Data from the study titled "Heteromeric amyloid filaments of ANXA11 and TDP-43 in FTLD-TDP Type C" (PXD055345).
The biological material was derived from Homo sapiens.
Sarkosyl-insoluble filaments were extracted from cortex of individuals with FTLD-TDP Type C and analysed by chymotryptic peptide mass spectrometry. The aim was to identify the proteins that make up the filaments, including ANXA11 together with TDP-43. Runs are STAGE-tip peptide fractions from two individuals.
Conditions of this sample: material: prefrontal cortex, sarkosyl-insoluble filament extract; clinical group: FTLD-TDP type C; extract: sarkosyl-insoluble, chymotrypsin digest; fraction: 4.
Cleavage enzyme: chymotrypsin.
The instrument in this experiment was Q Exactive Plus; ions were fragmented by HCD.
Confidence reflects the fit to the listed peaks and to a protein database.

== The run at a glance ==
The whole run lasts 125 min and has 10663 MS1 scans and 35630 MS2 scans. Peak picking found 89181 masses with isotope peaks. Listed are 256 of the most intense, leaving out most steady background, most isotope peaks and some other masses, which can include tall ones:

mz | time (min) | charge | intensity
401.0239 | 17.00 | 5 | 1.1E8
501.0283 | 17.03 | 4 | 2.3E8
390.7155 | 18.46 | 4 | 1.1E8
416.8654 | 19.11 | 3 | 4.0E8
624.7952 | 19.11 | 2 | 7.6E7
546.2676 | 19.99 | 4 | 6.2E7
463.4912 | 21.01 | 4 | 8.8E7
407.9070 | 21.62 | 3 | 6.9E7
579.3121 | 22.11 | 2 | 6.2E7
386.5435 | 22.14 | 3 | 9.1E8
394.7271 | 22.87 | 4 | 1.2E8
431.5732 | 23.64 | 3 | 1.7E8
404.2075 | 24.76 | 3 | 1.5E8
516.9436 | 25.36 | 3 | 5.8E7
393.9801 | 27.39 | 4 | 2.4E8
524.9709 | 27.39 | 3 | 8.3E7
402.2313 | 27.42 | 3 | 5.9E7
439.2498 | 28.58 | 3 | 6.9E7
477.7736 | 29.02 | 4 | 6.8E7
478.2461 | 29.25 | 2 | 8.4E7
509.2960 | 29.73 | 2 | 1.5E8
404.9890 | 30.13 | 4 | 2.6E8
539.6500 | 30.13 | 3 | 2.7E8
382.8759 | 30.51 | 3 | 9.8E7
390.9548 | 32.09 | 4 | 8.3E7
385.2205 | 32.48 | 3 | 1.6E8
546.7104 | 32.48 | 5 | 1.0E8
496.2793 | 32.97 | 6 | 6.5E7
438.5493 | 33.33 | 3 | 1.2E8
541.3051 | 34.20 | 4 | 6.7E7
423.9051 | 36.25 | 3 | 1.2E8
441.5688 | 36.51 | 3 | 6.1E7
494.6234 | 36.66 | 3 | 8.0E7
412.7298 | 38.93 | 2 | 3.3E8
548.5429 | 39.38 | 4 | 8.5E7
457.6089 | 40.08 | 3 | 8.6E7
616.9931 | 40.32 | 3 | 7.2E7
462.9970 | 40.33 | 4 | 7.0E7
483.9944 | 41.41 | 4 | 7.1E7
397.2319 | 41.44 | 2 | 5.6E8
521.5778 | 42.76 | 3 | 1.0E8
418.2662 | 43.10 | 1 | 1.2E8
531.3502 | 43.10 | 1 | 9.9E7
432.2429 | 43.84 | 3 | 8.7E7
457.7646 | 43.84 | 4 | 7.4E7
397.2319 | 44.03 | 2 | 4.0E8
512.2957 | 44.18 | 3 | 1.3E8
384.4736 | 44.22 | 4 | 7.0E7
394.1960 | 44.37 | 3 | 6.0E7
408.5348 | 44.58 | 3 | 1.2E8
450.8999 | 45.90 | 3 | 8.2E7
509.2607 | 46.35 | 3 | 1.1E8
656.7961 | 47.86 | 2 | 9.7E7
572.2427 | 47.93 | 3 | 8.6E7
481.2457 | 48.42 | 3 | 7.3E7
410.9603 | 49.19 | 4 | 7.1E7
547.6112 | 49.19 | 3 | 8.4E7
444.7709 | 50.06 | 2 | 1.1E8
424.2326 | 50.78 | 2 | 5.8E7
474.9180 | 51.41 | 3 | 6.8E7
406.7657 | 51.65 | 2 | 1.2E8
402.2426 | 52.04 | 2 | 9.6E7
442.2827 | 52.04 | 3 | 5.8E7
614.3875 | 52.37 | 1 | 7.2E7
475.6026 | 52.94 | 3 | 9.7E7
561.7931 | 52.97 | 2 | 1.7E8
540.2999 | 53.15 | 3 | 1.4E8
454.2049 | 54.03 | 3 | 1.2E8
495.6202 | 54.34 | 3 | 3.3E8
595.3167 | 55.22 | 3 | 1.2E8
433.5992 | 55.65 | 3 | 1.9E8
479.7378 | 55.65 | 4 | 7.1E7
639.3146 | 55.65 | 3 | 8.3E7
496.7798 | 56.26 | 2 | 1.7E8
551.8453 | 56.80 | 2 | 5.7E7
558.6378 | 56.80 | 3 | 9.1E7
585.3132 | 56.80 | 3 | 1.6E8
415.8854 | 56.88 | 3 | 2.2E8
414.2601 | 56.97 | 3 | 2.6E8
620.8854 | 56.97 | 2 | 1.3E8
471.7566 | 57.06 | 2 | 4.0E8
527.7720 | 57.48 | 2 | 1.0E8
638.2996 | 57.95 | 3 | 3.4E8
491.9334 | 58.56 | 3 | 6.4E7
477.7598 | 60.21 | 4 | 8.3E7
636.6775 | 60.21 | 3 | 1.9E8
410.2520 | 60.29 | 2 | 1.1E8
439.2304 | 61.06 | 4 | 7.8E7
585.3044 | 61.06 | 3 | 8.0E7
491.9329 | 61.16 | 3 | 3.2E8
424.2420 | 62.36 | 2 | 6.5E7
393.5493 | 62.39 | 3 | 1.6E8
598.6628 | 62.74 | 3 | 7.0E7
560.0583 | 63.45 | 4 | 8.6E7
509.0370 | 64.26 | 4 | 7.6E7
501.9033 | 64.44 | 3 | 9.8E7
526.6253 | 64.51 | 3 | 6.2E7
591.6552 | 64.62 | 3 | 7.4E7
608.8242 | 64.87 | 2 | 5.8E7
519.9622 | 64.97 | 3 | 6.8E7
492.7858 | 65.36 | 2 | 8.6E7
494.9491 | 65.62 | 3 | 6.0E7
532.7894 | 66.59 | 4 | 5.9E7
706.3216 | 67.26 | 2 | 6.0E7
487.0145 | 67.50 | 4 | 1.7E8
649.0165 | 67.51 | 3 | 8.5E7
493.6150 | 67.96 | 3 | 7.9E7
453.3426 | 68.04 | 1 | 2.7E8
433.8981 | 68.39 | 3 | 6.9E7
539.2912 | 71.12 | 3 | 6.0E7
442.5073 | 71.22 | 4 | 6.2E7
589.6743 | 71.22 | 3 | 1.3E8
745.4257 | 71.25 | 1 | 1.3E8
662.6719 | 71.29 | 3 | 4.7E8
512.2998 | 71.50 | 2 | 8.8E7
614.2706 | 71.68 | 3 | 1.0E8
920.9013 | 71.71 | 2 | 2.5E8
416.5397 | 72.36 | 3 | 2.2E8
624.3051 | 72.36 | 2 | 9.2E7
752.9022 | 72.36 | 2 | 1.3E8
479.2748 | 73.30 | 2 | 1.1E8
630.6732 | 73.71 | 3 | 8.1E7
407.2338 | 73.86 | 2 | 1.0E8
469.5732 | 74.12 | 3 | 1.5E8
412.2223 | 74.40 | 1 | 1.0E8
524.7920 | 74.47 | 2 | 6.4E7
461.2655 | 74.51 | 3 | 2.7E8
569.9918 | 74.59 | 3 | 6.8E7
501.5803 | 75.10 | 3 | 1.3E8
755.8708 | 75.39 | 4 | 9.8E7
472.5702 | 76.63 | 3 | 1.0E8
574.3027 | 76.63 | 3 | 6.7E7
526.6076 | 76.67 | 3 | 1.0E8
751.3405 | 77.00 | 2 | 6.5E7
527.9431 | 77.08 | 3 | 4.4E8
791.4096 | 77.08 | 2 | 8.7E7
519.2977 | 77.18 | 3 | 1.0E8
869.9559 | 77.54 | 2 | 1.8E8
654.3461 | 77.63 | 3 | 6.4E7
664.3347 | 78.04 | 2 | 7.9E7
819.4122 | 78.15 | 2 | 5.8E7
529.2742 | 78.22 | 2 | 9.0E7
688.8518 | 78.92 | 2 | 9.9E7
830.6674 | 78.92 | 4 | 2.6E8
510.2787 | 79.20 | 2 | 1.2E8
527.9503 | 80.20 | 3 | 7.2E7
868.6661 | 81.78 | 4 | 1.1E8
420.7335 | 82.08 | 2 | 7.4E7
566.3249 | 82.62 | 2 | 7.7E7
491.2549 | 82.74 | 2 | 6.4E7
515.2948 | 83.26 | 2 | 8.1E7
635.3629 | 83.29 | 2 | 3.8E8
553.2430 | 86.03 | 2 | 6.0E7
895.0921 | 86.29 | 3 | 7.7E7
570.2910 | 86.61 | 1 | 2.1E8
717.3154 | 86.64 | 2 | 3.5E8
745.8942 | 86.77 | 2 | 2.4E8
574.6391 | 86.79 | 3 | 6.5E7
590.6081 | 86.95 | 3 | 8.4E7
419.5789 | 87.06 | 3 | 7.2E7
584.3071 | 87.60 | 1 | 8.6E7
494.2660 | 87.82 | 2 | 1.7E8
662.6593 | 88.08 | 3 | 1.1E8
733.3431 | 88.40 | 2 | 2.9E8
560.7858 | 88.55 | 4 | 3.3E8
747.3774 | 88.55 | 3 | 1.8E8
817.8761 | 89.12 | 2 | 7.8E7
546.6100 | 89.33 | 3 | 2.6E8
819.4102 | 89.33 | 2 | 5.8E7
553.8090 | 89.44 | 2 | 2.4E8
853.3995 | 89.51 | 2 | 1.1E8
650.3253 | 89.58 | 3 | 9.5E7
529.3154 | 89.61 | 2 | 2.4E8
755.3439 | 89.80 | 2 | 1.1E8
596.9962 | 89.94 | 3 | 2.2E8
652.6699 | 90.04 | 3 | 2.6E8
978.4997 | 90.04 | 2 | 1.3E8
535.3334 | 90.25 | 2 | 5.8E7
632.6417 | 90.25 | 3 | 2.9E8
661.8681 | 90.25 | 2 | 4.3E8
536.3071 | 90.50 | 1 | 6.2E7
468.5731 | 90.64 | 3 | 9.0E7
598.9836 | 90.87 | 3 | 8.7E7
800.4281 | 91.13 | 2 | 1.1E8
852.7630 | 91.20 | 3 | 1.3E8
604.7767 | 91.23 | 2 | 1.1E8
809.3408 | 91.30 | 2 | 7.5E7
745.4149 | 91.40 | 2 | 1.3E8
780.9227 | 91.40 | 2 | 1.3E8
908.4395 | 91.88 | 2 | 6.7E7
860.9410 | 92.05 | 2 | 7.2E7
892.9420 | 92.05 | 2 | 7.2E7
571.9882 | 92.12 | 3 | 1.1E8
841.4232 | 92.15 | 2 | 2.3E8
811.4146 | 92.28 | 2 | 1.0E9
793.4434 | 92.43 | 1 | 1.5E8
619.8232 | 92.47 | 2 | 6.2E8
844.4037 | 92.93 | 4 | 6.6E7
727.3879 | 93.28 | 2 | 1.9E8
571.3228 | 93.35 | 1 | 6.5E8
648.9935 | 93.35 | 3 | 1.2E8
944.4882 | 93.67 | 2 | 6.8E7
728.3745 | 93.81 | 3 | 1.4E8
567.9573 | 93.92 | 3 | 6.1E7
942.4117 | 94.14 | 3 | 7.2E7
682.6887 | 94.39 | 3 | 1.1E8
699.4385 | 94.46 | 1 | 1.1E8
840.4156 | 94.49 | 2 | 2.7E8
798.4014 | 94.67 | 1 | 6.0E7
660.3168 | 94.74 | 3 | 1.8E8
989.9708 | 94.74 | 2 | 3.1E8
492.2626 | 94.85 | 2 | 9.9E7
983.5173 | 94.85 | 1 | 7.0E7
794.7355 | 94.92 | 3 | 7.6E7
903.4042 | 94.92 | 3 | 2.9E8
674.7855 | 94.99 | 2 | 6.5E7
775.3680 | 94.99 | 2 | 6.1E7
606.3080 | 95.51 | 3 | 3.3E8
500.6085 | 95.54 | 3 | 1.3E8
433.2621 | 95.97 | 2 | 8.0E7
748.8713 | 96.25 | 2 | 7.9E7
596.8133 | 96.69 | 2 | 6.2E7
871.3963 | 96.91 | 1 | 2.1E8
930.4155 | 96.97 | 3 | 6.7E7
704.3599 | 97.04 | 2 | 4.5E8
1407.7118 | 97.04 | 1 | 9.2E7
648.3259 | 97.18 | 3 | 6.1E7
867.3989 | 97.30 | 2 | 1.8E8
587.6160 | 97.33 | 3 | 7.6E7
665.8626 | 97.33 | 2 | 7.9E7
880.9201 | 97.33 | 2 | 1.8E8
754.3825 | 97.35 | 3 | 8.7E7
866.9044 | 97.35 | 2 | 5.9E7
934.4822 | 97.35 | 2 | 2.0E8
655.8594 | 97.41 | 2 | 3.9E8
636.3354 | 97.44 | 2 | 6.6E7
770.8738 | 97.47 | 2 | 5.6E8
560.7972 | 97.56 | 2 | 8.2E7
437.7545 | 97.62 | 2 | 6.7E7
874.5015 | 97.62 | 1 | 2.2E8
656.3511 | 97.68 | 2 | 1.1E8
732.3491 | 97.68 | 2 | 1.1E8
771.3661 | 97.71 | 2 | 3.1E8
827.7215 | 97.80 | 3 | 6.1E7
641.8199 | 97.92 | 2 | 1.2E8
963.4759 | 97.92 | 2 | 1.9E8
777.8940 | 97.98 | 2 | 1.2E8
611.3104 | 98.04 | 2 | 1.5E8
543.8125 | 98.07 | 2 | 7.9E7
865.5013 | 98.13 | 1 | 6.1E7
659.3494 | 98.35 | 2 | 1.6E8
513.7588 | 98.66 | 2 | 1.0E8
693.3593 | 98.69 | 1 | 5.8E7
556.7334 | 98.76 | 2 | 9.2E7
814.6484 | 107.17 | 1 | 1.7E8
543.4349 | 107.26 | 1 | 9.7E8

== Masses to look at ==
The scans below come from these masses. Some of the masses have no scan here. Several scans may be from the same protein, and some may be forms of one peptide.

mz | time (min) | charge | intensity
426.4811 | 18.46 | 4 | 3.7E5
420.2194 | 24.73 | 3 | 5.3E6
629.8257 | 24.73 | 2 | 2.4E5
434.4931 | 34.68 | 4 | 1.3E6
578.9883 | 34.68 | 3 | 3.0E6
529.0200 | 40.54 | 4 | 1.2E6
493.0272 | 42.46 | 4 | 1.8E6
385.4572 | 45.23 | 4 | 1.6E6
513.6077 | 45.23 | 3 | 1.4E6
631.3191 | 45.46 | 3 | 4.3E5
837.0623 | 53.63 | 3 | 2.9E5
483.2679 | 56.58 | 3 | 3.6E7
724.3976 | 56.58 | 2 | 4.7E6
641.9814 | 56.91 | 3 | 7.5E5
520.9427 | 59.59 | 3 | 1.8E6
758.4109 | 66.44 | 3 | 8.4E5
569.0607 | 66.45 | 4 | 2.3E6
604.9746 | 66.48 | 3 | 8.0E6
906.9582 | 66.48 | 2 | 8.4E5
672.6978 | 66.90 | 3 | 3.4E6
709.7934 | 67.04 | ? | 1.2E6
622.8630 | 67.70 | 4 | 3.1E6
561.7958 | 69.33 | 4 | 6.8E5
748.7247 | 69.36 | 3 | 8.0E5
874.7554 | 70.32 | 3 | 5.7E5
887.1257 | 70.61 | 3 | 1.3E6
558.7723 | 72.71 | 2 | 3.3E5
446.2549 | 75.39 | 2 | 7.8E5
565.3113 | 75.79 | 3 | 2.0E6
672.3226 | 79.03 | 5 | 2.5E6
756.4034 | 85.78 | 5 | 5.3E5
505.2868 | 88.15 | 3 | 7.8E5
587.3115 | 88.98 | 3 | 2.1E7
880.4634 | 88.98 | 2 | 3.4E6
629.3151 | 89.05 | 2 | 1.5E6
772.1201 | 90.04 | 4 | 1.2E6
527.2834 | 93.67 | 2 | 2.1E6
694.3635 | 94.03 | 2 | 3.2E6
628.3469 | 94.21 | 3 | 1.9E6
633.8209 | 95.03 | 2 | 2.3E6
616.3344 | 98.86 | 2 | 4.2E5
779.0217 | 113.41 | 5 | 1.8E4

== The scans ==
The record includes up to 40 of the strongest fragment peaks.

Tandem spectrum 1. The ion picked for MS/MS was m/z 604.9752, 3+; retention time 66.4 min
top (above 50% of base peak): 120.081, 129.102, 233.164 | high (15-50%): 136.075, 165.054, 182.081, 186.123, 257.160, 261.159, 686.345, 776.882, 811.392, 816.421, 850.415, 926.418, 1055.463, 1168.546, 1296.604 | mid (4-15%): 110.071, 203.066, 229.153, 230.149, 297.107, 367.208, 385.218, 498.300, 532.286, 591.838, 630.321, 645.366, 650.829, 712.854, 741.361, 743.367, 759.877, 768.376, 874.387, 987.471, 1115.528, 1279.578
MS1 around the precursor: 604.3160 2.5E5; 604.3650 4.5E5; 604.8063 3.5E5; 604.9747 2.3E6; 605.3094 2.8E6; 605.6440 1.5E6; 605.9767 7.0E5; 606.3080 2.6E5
Assigned peaks: 182.081 y1+; 297.107 y2+; 811.392 y7+; 926.418 y8+; 1055.463 y9+; 1168.546 y10+; 1296.604 y11+; 712.854 y12++; 741.361 y13++; 776.882 y14++; 850.415 y15++; 261.159 b2+; 645.366 b6+; 816.421 b15++; 1279.578 y11-NH3+; 768.376 y14-NH3++; 233.164 a2+; 186.123 GK internal; 203.066 SD internal; 257.160 KQ internal; 385.218 AGKQ internal; 120.081 imm. F; 136.075 imm. Y
Potential peptides:
- IFAGKQLEDGRTLSDY | confident, 99%

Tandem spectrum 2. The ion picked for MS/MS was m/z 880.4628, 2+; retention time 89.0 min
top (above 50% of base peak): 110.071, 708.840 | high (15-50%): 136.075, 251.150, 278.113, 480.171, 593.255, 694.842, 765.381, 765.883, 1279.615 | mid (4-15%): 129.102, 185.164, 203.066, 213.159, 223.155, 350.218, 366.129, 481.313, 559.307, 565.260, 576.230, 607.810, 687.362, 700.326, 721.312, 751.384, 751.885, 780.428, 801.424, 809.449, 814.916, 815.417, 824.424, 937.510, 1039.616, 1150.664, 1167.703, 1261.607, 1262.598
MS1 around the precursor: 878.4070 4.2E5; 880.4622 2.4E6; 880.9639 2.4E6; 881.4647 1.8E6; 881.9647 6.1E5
Assigned peaks: 481.313 y4+; 1039.616 y9+; 203.066 b2+; 366.129 b3+; 480.171 b4+; 593.255 b5+; 721.312 b6+; 1279.615 b11+; 708.840 b12++; 765.381 b13++; 814.916 b14++; 213.159 y2-H2O+; 576.230 b5-NH3+; 1261.607 b11-H2O+; 1262.598 b11-NH3+; 700.326 b12-NH3++; 565.260 a5+; 223.155 LH-CO internal; 251.150 LH internal; 278.113 YN internal; 350.218 HLV internal; 110.071 imm. H; 136.075 imm. Y; 765.883 b13++ 13C; 815.417 b14++ 13C
Potential peptides:
- SDYNIQKESTLHLVL | confident, 99%

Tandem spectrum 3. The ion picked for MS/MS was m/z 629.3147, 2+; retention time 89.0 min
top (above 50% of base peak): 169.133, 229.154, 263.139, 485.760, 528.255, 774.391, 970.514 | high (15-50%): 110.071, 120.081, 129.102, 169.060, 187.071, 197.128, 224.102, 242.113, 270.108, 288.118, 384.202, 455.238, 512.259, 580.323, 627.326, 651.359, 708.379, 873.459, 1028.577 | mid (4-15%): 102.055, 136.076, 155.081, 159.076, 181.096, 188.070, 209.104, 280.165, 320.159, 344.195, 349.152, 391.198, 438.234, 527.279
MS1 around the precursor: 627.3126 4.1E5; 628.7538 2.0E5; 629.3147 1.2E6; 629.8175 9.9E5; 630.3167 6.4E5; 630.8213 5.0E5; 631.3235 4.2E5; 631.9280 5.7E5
Assigned peaks: 263.139 y2+; 320.159 y3+; 391.198 y4+; 528.255 y5+; 627.326 y6+; 774.391 y7+; 873.459 y8+; 970.514 y9+; 485.760 y9++; 187.071 b2+; 288.118 b3+; 527.279 y10-H2O++; 169.060 b2-H2O+; 270.108 b3-H2O+; 102.055 a1+; 159.076 a2+; 155.081 GP internal; 169.133 PV-CO internal; 197.128 PV internal; 209.104 HA internal; 344.195 PVF internal; 384.202 FVH internal; 455.238 FVHA internal; 580.323 PVFVH internal; 651.359 PVFVHA internal; 110.071 imm. H; 120.081 imm. F
Potential peptides:
- EGTPVFVHAGPF | confident, 99%

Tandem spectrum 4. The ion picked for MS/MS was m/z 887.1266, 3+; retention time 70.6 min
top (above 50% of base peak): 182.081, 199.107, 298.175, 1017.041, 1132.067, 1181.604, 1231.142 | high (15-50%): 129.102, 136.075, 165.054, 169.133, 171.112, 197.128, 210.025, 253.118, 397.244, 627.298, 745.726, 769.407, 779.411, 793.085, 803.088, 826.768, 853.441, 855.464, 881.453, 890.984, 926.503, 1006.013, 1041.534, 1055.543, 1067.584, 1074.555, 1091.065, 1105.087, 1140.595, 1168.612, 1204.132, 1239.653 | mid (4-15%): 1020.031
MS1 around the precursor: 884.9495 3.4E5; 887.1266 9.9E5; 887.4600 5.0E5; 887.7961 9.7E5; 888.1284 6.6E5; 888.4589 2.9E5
Assigned peaks: 182.081 y1+; 253.118 y2+; 1017.041 y18++; 1074.555 y19++; 1132.067 y20++; 1181.604 y21++; 1231.142 y22++; 853.441 y23+++; 199.107 b2+; 298.175 b3+; 397.244 b4+; 627.298 b6+; 1067.584 b19++; 1168.612 b21++; 1204.132 b22++; 1239.653 b23++; 171.112 a2+; 881.453 p-NH3+++; 169.133 PV-CO internal; 197.128 PV internal; 136.075 imm. Y
Potential peptides:
- TPVVDDPVTERVRKNTQVVSDAAY | fairly confident, 90%

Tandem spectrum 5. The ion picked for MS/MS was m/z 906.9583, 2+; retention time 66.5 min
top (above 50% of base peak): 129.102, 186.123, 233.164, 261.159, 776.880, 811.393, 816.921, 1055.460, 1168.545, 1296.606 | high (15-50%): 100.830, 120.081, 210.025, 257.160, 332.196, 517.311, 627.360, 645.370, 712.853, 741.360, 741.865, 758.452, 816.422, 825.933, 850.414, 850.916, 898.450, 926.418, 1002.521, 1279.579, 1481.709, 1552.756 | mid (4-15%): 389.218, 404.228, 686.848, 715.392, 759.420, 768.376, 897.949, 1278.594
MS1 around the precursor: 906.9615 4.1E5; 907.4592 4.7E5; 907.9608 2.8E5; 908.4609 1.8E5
The same neutral mass as scan 1, at another charge and at about the same time. Recurring here: scan 1's y8+, y9+, y10+, y11+, y12++, y13++, y14++ and y15++.
Assigned peaks: 811.393 y7+; 926.418 y8+; 1055.460 y9+; 1168.545 y10+; 1296.606 y11+; 712.853 y12++; 1481.709 y13+; 741.360 y13++; 1552.756 y14+; 776.880 y14++; 850.414 y15++; 261.159 b2+; 332.196 b3+; 389.218 b4+; 517.311 b5+; 645.370 b6+; 758.452 b7+; 1002.521 b9+; 715.392 b13++; 816.422 b15++; 1278.594 y11-H2O+; 1279.579 y11-NH3+; 627.360 b6-H2O+; 233.164 a2+; 897.949 p-H2O++; 898.450 p-NH3++; 186.123 GK internal; 257.160 KQ internal; 404.228 FAGK internal; 120.081 imm. F; 741.865 y13++ 13C; 816.921 b15++ 13C; 850.916 y15++ 13C
Potential peptides:
- IFAGKQLEDGRTLSDY | confident, 99%

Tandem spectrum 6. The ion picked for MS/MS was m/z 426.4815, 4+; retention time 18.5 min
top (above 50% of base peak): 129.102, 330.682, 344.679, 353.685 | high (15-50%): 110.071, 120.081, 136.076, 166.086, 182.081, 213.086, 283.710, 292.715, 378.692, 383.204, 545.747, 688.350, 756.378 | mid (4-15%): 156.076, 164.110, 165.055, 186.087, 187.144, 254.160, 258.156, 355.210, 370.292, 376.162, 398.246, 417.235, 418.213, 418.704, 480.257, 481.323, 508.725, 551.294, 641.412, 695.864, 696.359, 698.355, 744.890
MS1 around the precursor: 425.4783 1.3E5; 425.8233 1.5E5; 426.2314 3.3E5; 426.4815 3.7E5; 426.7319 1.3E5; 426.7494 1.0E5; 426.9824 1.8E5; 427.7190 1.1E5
Assigned peaks: nothing assigned
Potential peptides: not identified

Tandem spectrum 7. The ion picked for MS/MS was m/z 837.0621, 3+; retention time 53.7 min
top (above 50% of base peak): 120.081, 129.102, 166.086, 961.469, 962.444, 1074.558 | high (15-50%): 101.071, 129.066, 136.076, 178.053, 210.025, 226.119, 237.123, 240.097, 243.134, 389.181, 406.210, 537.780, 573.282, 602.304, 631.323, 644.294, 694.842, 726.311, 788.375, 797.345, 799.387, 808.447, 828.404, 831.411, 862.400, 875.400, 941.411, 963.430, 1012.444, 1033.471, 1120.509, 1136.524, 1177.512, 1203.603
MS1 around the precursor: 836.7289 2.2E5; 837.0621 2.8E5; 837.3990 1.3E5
Assigned peaks: 166.086 y1+; 237.123 y2+; 573.282 y5+; 788.375 y7+; 875.400 y8+; 962.444 y9+; 1033.471 y10+; 1120.509 y11+; 1177.512 y12+; 406.210 b3+; 631.323 b5+; 862.400 b8+; 961.469 b9+; 1074.558 b10+; 537.780 b10++; 1203.603 b11+; 602.304 b11++; 694.842 b13++; 1136.524 b22++; 644.294 y13-H2O++; 389.181 b3-NH3+; 226.119 PQ internal; 243.134 LE internal; 101.071 imm. Q; 120.081 imm. F; 136.076 imm. Y
Potential peptides:
- KYNPQSGSVLEQGSASSSQHQAAF at M+1 | confident, 99%

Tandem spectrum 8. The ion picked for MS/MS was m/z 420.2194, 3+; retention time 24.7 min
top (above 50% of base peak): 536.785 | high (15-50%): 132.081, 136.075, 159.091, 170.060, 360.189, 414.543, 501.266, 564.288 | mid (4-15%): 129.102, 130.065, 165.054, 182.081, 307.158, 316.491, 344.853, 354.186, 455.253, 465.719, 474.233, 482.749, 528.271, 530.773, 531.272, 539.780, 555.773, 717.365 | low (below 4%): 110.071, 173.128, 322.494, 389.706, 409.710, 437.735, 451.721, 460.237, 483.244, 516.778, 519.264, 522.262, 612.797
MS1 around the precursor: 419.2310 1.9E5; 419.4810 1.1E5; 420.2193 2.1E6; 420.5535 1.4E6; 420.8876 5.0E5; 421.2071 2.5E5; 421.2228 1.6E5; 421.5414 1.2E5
Assigned peaks: 182.081 y1+; 717.365 y5+; 501.266 y7++; 536.785 y8++; 482.749 b7++; 528.271 y8-NH3++; 409.710 b6-NH3++; 474.233 b7-NH3++; 530.773 b8-NH3++; 414.543 p-NH3+++; 110.071 imm. H; 136.075 imm. Y; 159.091 imm. W; 531.272 b8-NH3++ 13C
Potential peptides:
- WAQRHRELY | confident, 99%

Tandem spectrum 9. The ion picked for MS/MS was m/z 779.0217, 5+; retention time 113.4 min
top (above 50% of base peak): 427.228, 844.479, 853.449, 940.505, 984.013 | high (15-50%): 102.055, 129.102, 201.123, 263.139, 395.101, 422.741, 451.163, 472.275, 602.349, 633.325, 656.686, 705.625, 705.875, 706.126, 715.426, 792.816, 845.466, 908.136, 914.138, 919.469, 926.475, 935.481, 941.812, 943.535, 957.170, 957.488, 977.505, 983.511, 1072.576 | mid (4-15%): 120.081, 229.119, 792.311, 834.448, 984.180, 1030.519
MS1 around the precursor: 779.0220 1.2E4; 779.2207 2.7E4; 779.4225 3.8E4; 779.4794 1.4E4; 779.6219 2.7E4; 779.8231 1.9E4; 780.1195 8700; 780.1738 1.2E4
Assigned peaks: 853.449 y7+; 427.228 y7++; 908.136 y24+++; 940.505 y25+++; 983.511 y26+++; 602.349 b6+; 715.426 b7+; 844.479 b8+; 422.741 b8++; 943.535 b9+; 472.275 b9++; 1072.576 b10+; 201.123 EV-CO internal; 229.119 EV internal; 102.055 imm. E
Potential peptides:
- TGKTITLEVEPSDTIENVKAKIQDKEGIPPDQQRL | tentative, 60%
- none of these | tentative, 40%

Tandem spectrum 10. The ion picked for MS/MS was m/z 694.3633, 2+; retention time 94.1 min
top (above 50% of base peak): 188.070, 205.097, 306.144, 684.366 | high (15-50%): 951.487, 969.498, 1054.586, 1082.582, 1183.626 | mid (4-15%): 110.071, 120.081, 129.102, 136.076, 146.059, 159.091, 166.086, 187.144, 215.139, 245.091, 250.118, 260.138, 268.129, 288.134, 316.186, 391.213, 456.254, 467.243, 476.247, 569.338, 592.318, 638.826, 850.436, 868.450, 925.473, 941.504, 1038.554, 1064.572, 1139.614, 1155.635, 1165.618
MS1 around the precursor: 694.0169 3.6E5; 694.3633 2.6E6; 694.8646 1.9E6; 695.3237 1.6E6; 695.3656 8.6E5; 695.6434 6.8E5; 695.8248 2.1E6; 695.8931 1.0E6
Assigned peaks: 205.097 y1+; 306.144 y2+; 456.254 b4+; 569.338 b5+; 684.366 b6+; 391.213 b7++; 868.450 b8+; 969.498 b9+; 1082.582 b10+; 1183.626 b11+; 592.318 b11++; 288.134 y2-H2O+; 850.436 b8-H2O+; 951.487 b9-H2O+; 476.247 b9-H2O++; 1064.572 b10-H2O+; 1165.618 b11-H2O+; 941.504 a9+; 1054.586 a10+; 1155.635 a11+; 187.144 TI-CO internal; 215.139 TI internal; 316.186 TIT internal; 159.091 imm. W
Potential peptides:
- ARLDIDPSTITW | confident, 99%

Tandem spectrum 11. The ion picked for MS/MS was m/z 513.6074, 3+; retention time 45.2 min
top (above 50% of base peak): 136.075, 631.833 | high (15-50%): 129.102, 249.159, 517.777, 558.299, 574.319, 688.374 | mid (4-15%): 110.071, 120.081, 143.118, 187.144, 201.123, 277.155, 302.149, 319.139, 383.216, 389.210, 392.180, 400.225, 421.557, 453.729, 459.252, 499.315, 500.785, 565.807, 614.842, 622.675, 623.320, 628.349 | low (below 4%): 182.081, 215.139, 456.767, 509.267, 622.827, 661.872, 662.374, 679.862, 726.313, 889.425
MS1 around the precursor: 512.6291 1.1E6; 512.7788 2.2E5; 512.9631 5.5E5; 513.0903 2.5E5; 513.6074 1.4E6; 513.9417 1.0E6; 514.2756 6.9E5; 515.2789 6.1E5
Assigned peaks: 389.210 y6++; 453.729 y7++; 517.777 y8++; 574.319 y9++; 383.216 y9+++; 631.833 y10++; 421.557 y10+++; 688.374 y11++; 459.252 y11+++; 277.155 b2+; 392.180 b3+; 889.425 y7-NH3+; 509.267 y8-NH3++; 565.807 y9-NH3++; 622.827 y10-H2O++; 623.320 y10-NH3++; 679.862 y11-NH3++; 249.159 a2+; 120.081 imm. F; 136.075 imm. Y
Potential peptides:
- YLDLKENQRGRF | confident, 99%

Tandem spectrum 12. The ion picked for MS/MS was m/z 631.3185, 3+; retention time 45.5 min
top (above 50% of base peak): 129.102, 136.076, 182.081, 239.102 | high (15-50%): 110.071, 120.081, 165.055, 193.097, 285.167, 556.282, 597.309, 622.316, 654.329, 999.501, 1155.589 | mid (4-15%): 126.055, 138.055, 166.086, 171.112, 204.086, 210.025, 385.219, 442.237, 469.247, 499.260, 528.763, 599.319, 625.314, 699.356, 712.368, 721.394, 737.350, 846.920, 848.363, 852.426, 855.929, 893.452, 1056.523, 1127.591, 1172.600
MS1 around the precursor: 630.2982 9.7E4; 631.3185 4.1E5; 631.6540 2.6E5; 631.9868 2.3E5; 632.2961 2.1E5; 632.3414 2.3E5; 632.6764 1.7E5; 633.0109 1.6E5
Assigned peaks: 182.081 y1+; 239.102 y2+; 737.350 y9+; 893.452 y11+; 285.167 b2+; 469.247 b4+; 597.309 b5+; 654.329 b6+; 852.426 b8+; 999.501 b9+; 1056.523 b10+; 528.763 b10++; 1155.589 b11+; 699.356 b14++; 855.929 b19++; 846.920 b19-H2O++; 1127.591 a11+; 625.314 p-H2O+++; 120.081 imm. F; 136.076 imm. Y
Potential peptides:
- RQPSQGPTFGVKGGAAGGGY | confident, 99%

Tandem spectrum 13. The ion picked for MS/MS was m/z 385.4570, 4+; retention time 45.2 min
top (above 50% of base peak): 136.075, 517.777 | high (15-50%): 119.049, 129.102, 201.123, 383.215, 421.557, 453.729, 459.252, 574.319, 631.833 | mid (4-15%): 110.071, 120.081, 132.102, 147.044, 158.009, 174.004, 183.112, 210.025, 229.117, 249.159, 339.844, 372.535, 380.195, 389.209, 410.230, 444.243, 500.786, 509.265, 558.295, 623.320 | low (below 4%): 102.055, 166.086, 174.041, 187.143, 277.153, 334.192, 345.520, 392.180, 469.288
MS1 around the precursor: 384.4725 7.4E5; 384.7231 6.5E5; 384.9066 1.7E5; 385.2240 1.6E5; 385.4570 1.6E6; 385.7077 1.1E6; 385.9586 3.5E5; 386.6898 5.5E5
The same neutral mass as scan 11, in a different charge state and at about the same time. Shared peaks include scan 11's y6++, y7++, y8++, y9++, y9+++, y10++, y10+++ and y11+++.
Assigned peaks: 166.086 y1+; 389.209 y6++; 453.729 y7++; 517.777 y8++; 345.520 y8+++; 574.319 y9++; 383.215 y9+++; 631.833 y10++; 421.557 y10+++; 459.252 y11+++; 277.153 b2+; 392.180 b3+; 509.265 y8-NH3++; 623.320 y10-NH3++; 249.159 a2+; 201.123 LD-CO internal; 229.117 LD internal; 102.055 imm. E; 120.081 imm. F; 136.075 imm. Y
Potential peptides:
- YLDLKENQRGRF | confident, 99%

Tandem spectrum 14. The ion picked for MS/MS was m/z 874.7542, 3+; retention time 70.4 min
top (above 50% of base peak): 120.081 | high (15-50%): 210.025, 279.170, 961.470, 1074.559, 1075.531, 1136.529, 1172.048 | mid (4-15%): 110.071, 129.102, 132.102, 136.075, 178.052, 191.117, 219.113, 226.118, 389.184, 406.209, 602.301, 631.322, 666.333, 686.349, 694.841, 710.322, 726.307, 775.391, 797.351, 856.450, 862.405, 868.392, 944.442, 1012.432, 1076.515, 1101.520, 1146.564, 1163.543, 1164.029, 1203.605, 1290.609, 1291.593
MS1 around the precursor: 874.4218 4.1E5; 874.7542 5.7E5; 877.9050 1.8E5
Assigned peaks: 132.102 y1+; 279.170 y2+; 1075.531 y10+; 1146.564 y11+; 1290.609 y13+; 406.209 b3+; 631.322 b5+; 862.405 b8+; 961.470 b9+; 1074.559 b10+; 1203.605 b11+; 602.301 b11++; 666.333 b12++; 694.841 b13++; 1136.529 b22++; 1172.048 b23++; 389.184 b3-NH3+; 944.442 b9-NH3+; 1163.543 b23-NH3++; 191.117 AF-CO internal; 219.113 AF internal; 226.118 PQ internal; 110.071 imm. H; 120.081 imm. F; 136.075 imm. Y
Potential peptides:
- KYNPQSGSVLEQGSASSSQHQAAFL at M+1 | confident, 99%

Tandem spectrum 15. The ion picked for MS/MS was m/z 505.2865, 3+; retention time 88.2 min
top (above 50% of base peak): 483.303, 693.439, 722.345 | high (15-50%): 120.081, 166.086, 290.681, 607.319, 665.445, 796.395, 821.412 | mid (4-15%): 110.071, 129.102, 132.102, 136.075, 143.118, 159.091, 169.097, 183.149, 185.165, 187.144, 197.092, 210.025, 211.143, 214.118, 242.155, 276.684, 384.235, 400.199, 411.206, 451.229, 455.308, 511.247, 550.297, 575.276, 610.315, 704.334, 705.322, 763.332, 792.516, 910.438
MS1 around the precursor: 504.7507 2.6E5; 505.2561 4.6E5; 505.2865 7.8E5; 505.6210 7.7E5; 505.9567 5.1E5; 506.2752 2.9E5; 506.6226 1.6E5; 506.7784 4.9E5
Assigned peaks: 166.086 y1+; 451.229 y3+; 550.297 y4+; 607.319 y5+; 722.345 y6+; 821.412 y7+; 411.206 y7++; 384.235 b3+; 483.303 b4+; 242.155 b4++; 290.681 b5++; 693.439 b6+; 704.334 y6-H2O+; 705.322 y6-NH3+; 455.308 a4+; 665.445 a6+; 183.149 PL-CO internal; 211.143 PL internal; 120.081 imm. F
Potential peptides:
- NRLVPLVN[Deamidated]GVREF | confident, 99%

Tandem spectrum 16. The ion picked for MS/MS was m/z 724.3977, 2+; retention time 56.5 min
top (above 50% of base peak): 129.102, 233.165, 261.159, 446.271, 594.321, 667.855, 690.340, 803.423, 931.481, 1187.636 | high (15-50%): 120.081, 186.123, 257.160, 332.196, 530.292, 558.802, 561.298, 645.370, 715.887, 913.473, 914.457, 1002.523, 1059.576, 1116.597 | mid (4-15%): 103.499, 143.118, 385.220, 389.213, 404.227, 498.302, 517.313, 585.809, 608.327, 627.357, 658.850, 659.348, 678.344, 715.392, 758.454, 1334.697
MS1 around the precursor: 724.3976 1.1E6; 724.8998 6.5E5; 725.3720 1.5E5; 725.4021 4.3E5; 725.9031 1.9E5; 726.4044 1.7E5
Compared with scan 5, the neutral mass is about 365.12 Da lighter. The peaks in common include scan 5's b2+, b3+, b4+, b5+, b6+, b7+ and b9+. Shifted by that mass: scan 5's y7+ to 446.271 (y4+ here), y8+ to 561.298 (y5+ here), y9+ to 690.340 (y6+ here), y10+ to 803.423 (y7+ here), y11+ to 931.481 (y8+ here).
Assigned peaks: 446.271 y4+; 561.298 y5+; 690.340 y6+; 803.423 y7+; 931.481 y8+; 1059.576 y9+; 530.292 y9++; 1116.597 y10+; 558.802 y10++; 1187.636 y11+; 594.321 y11++; 1334.697 y12+; 667.855 y12++; 261.159 b2+; 332.196 b3+; 389.213 b4+; 517.313 b5+; 645.370 b6+; 758.454 b7+; 1002.523 b9+; 608.327 b11++; 658.850 b12++; 913.473 y8-H2O+; 914.457 y8-NH3+; 585.809 y11-NH3++; 659.348 y12-NH3++; 627.357 b6-H2O+; 233.165 a2+; 715.392 p-H2O++; 715.887 p-NH3++; 186.123 GK internal; 257.160 KQ internal; 385.220 AGKQ internal; 404.227 FAGK internal; 120.081 imm. F
Potential peptides:
- IFAGKQLEDGRTL | confident, 99%

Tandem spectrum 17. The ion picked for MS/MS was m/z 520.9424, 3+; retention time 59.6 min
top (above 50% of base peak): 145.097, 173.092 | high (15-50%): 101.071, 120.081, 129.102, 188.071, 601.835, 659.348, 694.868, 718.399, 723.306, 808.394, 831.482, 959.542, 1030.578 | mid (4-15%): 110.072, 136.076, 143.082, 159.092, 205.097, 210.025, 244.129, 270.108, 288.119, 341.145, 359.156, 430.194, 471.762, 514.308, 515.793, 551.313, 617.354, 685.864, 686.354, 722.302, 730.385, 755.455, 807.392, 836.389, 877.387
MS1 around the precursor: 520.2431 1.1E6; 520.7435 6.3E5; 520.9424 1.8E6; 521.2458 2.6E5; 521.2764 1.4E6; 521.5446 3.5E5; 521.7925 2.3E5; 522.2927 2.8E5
Assigned peaks: 205.097 y1+; 617.354 y4+; 718.399 y5+; 831.482 y6+; 959.542 y7+; 1030.578 y8+; 515.793 y8++; 551.313 y9++; 601.835 y10++; 659.348 y11++; 694.868 y12++; 730.385 y13++; 173.092 b2+; 244.129 b3+; 359.156 b4+; 471.762 y7-NH3++; 685.864 y12-H2O++; 686.354 y12-NH3++; 341.145 b4-H2O+; 145.097 a2+; 143.082 AA internal; 270.108 ADT-H2O internal; 288.119 ADT internal; 514.308 TQRK internal; 101.071 imm. Q; 159.092 imm. W
Potential peptides:
- TAADTAAQITQRKW | confident, 99%

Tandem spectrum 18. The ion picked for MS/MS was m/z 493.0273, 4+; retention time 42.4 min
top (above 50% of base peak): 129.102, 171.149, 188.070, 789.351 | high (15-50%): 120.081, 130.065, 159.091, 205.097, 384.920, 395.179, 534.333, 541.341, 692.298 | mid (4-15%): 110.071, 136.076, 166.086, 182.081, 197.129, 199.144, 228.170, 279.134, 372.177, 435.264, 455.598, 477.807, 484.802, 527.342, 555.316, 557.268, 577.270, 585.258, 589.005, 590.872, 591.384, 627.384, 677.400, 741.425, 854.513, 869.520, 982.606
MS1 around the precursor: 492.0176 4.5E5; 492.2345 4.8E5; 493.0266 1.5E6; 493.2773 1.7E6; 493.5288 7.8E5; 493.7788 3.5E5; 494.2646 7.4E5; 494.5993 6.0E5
Assigned peaks: 205.097 y1+; 577.270 y4+; 692.298 y5+; 789.351 y6+; 395.179 y6++; 199.144 b2+; 534.333 b10++; 590.872 b11++; 555.316 b15+++; 589.005 b16+++; 171.149 a2+; 228.170 VK internal; 585.258 PDRDT internal; 159.091 imm. W
Potential peptides:
- VVKVQKKAADLPDRDTW | fairly confident, 90%

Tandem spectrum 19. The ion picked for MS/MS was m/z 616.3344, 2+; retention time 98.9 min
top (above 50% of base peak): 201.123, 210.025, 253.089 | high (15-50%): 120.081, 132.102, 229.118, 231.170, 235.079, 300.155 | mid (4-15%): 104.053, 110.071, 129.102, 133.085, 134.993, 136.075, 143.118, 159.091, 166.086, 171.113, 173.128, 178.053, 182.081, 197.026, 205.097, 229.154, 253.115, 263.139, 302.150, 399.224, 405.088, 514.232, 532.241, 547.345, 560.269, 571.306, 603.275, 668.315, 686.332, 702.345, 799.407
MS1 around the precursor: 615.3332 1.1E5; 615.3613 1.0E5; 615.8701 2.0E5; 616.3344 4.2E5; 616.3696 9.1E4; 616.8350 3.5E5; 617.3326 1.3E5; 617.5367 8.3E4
Assigned peaks: 132.102 y1+; 231.170 y2+; 229.118 b2+; 300.155 b3+; 399.224 b4+; 686.332 b7+; 201.123 a2+; 104.053 imm. M
Potential peptides:
- DIAVASEIMAVL | confident, 99%

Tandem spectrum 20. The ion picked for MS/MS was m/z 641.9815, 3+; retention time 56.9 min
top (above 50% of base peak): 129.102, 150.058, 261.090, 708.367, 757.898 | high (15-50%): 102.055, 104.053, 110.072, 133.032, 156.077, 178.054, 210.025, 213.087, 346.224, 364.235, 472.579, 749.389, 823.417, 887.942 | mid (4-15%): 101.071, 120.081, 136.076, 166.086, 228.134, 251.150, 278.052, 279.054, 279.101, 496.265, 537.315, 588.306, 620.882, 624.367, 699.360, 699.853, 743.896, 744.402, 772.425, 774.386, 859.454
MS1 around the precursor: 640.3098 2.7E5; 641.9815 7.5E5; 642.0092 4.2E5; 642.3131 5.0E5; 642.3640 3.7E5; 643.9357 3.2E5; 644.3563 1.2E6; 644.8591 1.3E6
Assigned peaks: 150.058 y1+; 279.101 y2+; 588.306 b5+; 772.425 b7+; 859.454 b8+; 708.367 b13++; 757.898 b14++; 823.417 b15++; 887.942 b16++; 261.090 y2-H2O+; 699.360 b13-H2O++; 699.853 b13-NH3++; 749.389 b14-NH3++; 101.071 imm. Q; 102.055 imm. E; 104.053 imm. M
Potential peptides:
- RKTSDALSKAQNDVMEM | fairly confident, 90%

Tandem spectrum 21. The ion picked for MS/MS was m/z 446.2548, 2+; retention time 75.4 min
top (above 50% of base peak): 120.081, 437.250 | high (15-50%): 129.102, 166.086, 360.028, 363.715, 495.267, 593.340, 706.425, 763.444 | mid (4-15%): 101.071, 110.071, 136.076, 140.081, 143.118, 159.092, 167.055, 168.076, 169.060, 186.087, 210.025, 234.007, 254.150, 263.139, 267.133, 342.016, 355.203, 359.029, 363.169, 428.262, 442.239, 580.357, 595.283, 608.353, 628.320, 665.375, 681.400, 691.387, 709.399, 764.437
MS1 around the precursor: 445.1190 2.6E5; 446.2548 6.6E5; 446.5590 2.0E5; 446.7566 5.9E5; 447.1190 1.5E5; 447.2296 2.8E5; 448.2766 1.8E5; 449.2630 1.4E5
Assigned peaks: 166.086 y1+; 267.133 y2+; 593.340 y5+; 706.425 y6+; 763.444 y7+; 186.087 b2+; 363.715 b7++; 168.076 b2-H2O+; 169.060 b2-NH3+; 495.267 b5-NH3+; 608.353 b6-NH3+; 709.399 b7-NH3+; 355.203 b7-NH3++; 101.071 a1+; 437.250 p-H2O++; 428.262 GRLT internal; 120.081 imm. F
Potential peptides:
- QGLGRLTF | fairly confident, 95%

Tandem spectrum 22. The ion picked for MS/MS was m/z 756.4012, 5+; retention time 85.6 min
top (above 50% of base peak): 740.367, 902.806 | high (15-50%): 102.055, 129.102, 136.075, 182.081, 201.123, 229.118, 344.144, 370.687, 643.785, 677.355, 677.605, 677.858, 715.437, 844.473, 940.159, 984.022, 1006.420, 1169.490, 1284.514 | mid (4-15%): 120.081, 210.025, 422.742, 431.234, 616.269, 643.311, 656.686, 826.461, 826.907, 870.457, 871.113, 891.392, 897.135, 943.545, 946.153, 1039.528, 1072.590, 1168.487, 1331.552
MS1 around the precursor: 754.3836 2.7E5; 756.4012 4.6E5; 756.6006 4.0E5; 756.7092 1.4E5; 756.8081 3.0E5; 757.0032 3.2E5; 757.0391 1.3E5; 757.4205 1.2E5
Assigned peaks: 431.234 y3+; 643.311 y5+; 740.367 y6+; 370.687 y6++; 1039.528 y9+; 870.457 y23+++; 902.806 y24+++; 715.437 b7+; 844.473 b8+; 422.742 b8++; 943.545 b9+; 1072.590 b10+; 826.461 b8-H2O+; 677.355 b13-H2O++; 201.123 EV-CO internal; 229.118 EV internal; 102.055 imm. E; 677.858 b13-H2O++ 13C
Potential peptides:
- TGKTITLEVEPSDTIENVKAKIQDKEGIPPDQQR | fairly confident, 90%

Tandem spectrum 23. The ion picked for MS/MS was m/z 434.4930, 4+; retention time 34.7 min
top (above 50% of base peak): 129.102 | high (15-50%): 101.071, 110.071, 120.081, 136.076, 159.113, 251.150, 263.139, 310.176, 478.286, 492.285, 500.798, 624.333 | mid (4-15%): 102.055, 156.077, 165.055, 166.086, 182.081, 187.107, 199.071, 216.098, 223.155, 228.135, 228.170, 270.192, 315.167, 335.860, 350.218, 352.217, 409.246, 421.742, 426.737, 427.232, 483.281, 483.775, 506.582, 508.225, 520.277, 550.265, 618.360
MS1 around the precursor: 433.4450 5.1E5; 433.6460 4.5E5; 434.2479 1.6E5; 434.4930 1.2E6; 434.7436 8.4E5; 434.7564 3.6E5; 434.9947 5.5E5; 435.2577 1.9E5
Assigned peaks: 182.081 y1+; 310.176 y2+; 409.246 y3+; 624.333 y5+; 270.192 b2+; 492.285 b8++; 520.277 y4-NH3+; 426.737 b7-H2O++; 427.232 b7-NH3++; 483.281 b8-H2O++; 483.775 b8-NH3++; 315.167 SQV internal; 101.071 imm. Q; 102.055 imm. E; 136.076 imm. Y
Potential peptides:
- RLKQQSELQSQVKY | fairly confident, 90%

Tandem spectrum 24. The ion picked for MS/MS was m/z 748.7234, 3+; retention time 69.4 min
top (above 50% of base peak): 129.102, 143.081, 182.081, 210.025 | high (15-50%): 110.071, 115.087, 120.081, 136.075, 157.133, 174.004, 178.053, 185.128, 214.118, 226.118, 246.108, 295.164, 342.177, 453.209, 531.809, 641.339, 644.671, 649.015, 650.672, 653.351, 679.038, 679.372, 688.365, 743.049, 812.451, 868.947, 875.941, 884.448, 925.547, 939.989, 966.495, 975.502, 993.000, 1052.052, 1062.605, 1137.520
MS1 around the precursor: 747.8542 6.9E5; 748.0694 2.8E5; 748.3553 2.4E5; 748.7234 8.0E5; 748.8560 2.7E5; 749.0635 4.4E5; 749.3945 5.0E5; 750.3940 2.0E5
Assigned peaks: 182.081 y1+; 295.164 y2+; 143.081 b2+; 214.118 b3+; 925.547 b9+; 1062.605 b10+; 531.809 b10++; 653.351 b12++; 875.941 b16++; 939.989 b17++; 975.502 b18++; 966.495 b18-H2O++; 115.087 a2+; 743.049 p-NH3+++; 157.133 AI-CO internal; 185.128 AI internal; 110.071 imm. H; 136.075 imm. Y
Potential peptides:
- AAAIDTRILHENTQTDKALY | confident, 99%

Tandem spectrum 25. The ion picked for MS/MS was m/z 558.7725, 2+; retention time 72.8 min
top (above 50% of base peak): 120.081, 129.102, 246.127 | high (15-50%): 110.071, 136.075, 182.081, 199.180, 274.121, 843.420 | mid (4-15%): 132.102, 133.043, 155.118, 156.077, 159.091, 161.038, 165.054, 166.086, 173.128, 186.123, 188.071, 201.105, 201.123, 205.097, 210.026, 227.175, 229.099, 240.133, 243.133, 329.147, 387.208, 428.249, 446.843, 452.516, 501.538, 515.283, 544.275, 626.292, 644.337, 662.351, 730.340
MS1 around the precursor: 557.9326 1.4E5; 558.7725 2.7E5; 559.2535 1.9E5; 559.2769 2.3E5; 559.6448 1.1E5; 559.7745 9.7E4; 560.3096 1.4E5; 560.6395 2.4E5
Assigned peaks: 182.081 y1+; 329.147 y2+; 730.340 y6+; 843.420 y7+; 274.121 b2+; 387.208 b3+; 133.043 a1+; 246.127 a2+; 186.123 GK internal; 199.180 IL-CO internal; 227.175 IL internal; 428.249 LGKE internal; 120.081 imm. F; 136.075 imm. Y
Potential peptides:
- C[Carbamidomethyl]ILGKESFY | confident, 98%

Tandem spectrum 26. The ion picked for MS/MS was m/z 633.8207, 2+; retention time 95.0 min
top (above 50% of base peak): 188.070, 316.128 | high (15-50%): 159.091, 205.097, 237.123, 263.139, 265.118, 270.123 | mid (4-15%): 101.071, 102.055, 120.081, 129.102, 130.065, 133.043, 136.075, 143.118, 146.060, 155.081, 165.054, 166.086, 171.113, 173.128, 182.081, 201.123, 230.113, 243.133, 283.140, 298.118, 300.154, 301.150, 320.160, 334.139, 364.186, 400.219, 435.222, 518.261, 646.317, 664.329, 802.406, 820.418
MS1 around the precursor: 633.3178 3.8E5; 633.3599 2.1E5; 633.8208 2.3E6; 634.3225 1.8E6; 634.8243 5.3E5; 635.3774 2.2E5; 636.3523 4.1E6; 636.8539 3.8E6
Assigned peaks: 205.097 y1+; 334.139 y2+; 265.118 b2+; 364.186 b3+; 435.222 b4+; 664.329 b6+; 820.418 b8+; 316.128 y2-H2O+; 518.261 b5-H2O+; 646.317 b6-H2O+; 802.406 b8-H2O+; 237.123 a2+; 143.118 VA-CO internal; 171.113 VA internal; 230.113 TQ internal; 243.133 IE internal; 263.139 YV internal; 283.140 ATQ-H2O internal; 300.154 GIE internal; 301.150 ATQ internal; 400.219 VATQ internal; 101.071 imm. Q; 102.055 imm. E; 136.075 imm. Y; 159.091 imm. W
Potential peptides:
- TYVATQVGIEW | confident, 99%

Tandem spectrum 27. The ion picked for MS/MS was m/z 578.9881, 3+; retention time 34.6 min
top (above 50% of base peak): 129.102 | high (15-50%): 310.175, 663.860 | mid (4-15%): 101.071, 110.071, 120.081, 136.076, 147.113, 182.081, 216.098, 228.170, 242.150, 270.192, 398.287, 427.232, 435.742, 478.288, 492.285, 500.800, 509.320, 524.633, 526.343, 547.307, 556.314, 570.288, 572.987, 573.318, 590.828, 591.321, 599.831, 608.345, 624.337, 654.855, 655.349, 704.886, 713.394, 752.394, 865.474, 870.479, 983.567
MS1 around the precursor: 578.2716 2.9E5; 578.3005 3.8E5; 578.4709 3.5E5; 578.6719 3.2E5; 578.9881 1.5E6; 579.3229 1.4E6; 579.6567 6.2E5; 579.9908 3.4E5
The same neutral mass as scan 23, in a different charge state and at about the same time. The peaks in common include that scan's b2+, b8++, y1+, y2+ and y5+.
Assigned peaks: 182.081 y1+; 310.175 y2+; 624.337 y5+; 752.394 y6+; 865.474 y7+; 270.192 b2+; 398.287 b3+; 526.343 b4+; 870.479 b7+; 435.742 b7++; 983.567 b8+; 492.285 b8++; 556.314 b9++; 599.831 b10++; 663.860 b11++; 713.394 b12++; 509.320 b4-NH3+; 427.232 b7-NH3++; 547.307 b9-H2O++; 590.828 b10-H2O++; 591.321 b10-NH3++; 654.855 b11-H2O++; 655.349 b11-NH3++; 704.886 b12-NH3++; 572.987 p-H2O+++; 573.318 p-NH3+++; 216.098 QS internal; 228.170 VK internal; 242.150 LQ internal; 101.071 imm. Q; 136.076 imm. Y
Potential peptides:
- RLKQQSELQSQVKY | confident, 99%

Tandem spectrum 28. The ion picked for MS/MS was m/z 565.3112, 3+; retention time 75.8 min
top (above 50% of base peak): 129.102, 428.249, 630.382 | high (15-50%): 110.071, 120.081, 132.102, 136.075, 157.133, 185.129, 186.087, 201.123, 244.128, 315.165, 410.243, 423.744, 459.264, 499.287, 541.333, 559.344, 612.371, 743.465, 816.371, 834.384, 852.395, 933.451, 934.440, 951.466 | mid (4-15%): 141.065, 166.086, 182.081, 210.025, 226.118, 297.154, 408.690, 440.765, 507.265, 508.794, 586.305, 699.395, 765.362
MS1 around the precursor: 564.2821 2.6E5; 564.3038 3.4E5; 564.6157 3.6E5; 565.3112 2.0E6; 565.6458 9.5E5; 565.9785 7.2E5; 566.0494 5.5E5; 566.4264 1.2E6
Assigned peaks: 132.102 y1+; 559.344 y5+; 630.382 y6+; 743.465 y7+; 186.087 b2+; 507.265 b5+; 765.362 b8+; 852.395 b9+; 951.466 b10+; 185.129 y2-H2O+; 541.333 y5-H2O+; 612.371 y6-H2O+; 834.384 b9-H2O+; 933.451 b10-H2O+; 934.440 b10-NH3+; 244.128 DK internal; 315.165 ADK internal; 428.249 LADK internal; 110.071 imm. H
Potential peptides:
- ANIAHGNSSVLADKIAL | confident, 99%

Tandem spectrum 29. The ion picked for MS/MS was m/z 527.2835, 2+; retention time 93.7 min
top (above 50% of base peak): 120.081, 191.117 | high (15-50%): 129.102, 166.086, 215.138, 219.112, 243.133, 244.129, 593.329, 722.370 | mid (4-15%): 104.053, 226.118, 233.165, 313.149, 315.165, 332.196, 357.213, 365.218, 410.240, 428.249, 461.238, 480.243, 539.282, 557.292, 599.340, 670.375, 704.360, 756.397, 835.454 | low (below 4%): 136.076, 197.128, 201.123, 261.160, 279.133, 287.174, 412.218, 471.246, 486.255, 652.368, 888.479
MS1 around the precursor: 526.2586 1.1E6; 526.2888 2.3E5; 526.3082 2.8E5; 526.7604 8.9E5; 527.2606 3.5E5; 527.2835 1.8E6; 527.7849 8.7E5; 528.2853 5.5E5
Assigned peaks: 166.086 y1+; 365.218 y3+; 480.243 y4+; 593.329 y5+; 722.370 y6+; 835.454 y7+; 219.112 b2+; 332.196 b3+; 461.238 b4+; 888.479 b8+; 704.360 y6-H2O+; 191.117 a2+; 215.138 LE-CO internal; 233.165 FL-CO internal; 243.133 LE internal; 244.129 DK internal; 261.160 FL internal; 315.165 DKA internal; 357.213 IDK internal; 428.249 IDKA internal; 471.246 LEID internal; 486.255 EIDK internal; 120.081 imm. F
Potential peptides:
- AFLEIDKAF | confident, 99%

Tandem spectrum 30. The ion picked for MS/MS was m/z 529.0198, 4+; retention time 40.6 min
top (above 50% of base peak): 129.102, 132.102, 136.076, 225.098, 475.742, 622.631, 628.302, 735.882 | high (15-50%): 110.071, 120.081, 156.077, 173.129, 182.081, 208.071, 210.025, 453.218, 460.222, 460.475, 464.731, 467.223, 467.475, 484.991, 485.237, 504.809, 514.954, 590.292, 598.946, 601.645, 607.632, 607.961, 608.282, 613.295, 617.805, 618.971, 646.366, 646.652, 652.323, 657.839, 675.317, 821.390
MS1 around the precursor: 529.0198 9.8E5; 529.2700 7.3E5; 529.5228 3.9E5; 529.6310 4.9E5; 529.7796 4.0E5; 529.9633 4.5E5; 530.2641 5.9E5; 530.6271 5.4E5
Assigned peaks: 132.102 y1+; 225.098 b2+; 475.742 b8++; 617.805 b10++; 675.317 b11++; 628.302 b16+++; 110.071 imm. H; 120.081 imm. F; 136.076 imm. Y
Potential peptides:
- SHQKRTPDFHDKYGNAVL | fairly confident, 90%

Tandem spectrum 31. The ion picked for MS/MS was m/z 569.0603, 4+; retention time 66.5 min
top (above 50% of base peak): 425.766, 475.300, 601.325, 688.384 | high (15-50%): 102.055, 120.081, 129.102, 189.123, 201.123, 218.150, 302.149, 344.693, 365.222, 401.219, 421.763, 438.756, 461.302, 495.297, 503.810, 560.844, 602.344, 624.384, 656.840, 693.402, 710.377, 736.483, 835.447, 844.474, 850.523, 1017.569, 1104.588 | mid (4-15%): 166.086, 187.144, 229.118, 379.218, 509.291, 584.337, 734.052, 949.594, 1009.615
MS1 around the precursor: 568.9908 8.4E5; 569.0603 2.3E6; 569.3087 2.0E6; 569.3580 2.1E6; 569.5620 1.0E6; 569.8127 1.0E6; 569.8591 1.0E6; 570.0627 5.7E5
Assigned peaks: 218.150 y2+; 1017.569 y9+; 1104.588 y10+; 601.325 y11++; 401.219 y11+++; 602.344 b6+; 844.474 b8+; 129.102 y1-H2O+; 201.123 y2-NH3+; 656.840 y12-H2O++; 584.337 b6-H2O+; 102.055 imm. E
Potential peptides:
- TGKTITLEVEPSDTIENVKAK | fairly confident, 90%

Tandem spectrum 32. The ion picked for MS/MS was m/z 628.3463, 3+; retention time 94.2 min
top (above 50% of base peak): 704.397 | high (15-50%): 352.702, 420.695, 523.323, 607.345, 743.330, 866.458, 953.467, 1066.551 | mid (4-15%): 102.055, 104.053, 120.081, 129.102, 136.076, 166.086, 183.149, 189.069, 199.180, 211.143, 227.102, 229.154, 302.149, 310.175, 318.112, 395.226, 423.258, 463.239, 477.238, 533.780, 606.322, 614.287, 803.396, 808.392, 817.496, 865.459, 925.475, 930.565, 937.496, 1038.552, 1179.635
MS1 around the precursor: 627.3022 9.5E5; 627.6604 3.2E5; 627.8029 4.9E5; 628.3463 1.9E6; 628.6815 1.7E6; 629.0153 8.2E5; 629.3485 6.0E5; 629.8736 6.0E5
Assigned peaks: 310.175 y2+; 423.258 y3+; 607.345 y5+; 704.397 y6+; 352.702 y6++; 930.565 y8+; 614.287 b5+; 743.330 b6+; 420.695 b7++; 953.467 b8+; 477.238 b8++; 1066.551 b9+; 533.780 b9++; 1179.635 b10+; 925.475 a8+; 1038.552 a9+; 183.149 PI-CO internal; 211.143 PI internal; 227.102 EP internal; 395.226 LPPS internal; 523.323 PPSIK internal; 102.055 imm. E; 136.076 imm. Y
Potential peptides:
- DNRIDEPILLPPSIKY | confident, 99%

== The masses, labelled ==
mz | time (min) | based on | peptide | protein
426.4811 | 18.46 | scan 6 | not assigned | -
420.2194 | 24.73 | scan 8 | WAQRHRELY | HACD3
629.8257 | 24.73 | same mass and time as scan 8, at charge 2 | WAQRHRELY | HACD3
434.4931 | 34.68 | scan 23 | RLKQQSELQSQVKY | NEBL
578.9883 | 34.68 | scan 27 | RLKQQSELQSQVKY | NEBL
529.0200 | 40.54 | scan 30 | SHQKRTPDFHDKYGNAVL | COX7B
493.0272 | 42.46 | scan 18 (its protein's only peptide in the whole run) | VVKVQKKAADLPDRDTW | SLC6A1 (rests on one peptide)
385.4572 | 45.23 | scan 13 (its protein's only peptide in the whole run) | YLDLKENQRGRF | PURB (or a close relative) (rests on one peptide)
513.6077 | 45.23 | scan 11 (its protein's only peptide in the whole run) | YLDLKENQRGRF | PURB (or a close relative) (rests on one peptide)
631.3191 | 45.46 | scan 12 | RQPSQGPTFGVKGGAAGGGY | MTHFD1L
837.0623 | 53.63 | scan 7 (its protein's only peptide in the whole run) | KYNPQSGSVLEQGSASSSQHQAAF at M+1 | GYG2 (rests on one peptide)
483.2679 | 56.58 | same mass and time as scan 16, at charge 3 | IFAGKQLEDGRTL | UBA52 (or a close relative)
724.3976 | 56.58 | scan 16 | IFAGKQLEDGRTL | UBA52 (or a close relative)
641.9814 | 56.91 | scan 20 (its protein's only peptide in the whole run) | RKTSDALSKAQNDVMEM | BCAP29 (rests on one peptide)
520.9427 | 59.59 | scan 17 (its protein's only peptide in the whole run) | TAADTAAQITQRKW | HLA-B (rests on one peptide)
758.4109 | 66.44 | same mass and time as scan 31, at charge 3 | TGKTITLEVEPSDTIENVKAK | UBA52 (or a close relative)
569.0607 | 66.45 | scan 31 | TGKTITLEVEPSDTIENVKAK | UBA52 (or a close relative)
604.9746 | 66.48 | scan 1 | IFAGKQLEDGRTLSDY | UBA52 (or a close relative)
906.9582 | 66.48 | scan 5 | IFAGKQLEDGRTLSDY | UBA52 (or a close relative)
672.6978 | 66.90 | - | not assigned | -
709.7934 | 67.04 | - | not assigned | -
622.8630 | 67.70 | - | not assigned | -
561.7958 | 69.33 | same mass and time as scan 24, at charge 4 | AAAIDTRILHENTQTDKALY | MTHFD1L
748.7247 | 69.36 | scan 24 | AAAIDTRILHENTQTDKALY | MTHFD1L
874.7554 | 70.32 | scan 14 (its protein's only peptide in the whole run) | KYNPQSGSVLEQGSASSSQHQAAFL at M+1 | GYG2 (rests on one peptide)
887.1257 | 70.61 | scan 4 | TPVVDDPVTERVRKNTQVVSDAAY | NEBL (or a close relative)
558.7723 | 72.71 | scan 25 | C[Carbamidomethyl]ILGKESFY | HACD3
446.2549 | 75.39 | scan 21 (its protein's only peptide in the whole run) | QGLGRLTF | BCS1L (rests on one peptide)
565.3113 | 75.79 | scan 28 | ANIAHGNSSVLADKIAL | MTHFD1L
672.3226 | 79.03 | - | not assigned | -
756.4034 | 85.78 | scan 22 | TGKTITLEVEPSDTIENVKAKIQDKEGIPPDQQR | UBA52 (or a close relative)
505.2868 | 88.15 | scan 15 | NRLVPLVN[Deamidated]GVREF | MTHFD1L
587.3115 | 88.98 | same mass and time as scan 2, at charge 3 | SDYNIQKESTLHLVL | UBA52 (or a close relative)
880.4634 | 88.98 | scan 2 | SDYNIQKESTLHLVL | UBA52 (or a close relative)
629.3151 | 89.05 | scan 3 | EGTPVFVHAGPF | MTHFD1L (or a close relative)
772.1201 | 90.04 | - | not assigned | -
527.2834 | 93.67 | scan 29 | AFLEIDKAF | PPM1K
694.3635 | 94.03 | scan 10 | ARLDIDPSTITW | MTHFD1L
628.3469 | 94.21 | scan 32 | DNRIDEPILLPPSIKY | PPM1K
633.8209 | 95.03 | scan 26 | TYVATQVGIEW | COX7B
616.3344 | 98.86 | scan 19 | DIAVASEIMAVL | MTHFD1L
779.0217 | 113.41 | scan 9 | TGKTITLEVEPSDTIENVKAKIQDKEGIPPDQQRL (uncertain) | UBA52 (or a close relative), if the peptide is right

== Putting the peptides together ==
- Scans 1, 2, 5, 16, 22 and 31: 5 peptides of Ubiquitin-ribosomal protein eL40 fusion protein (UBA52, P62987). These scans cover residues 9-42 and 44-71 of its 128 residues. Each could also come from a close relative. Scan 9 may belong here too.
- Scans 3, 10, 12, 15, 19, 24 and 28: 7 peptides of Monofunctional C1-tetrahydrofolate synthase, mitochondrial (MTHFD1L, Q6UB35). These scans cover residues 453-472, 500-532, 562-573, 605-616 and 671-699 of its 978 residues. 1 of the peptides could also come from a close relative.
- Scans 4, 23 and 27: 2 peptides of Isoform 2 of Nebulette (NEBL, O76041-2). These scans cover residues 73-86 and 135-158 of its 270 residues. 1 of the peptides could also come from a close relative.
- Scans 7 and 14: 2 peptides of Glycogenin-2 (GYG2, O15488). These scans cover residues 256-280 of its 501 residues.
- Scans 8 and 25: 2 peptides of Very-long-chain (3R)-3-hydroxyacyl-CoA dehydratase 3 (HACD3, Q9P035). These scans cover residues 12-20 and 173-181 of its 362 residues.
- Scans 26 and 30: 2 peptides of Cytochrome c oxidase subunit 7B, mitochondrial (COX7B, P24311). These scans cover residues 25-42 and 54-64 of its 80 residues.
- Scans 29 and 32: 2 peptides of Protein phosphatase Mn(2+)-dependent 1K (PPM1K, Q8N3J5). These scans cover residues 68-83 and 163-171 of its 372 residues.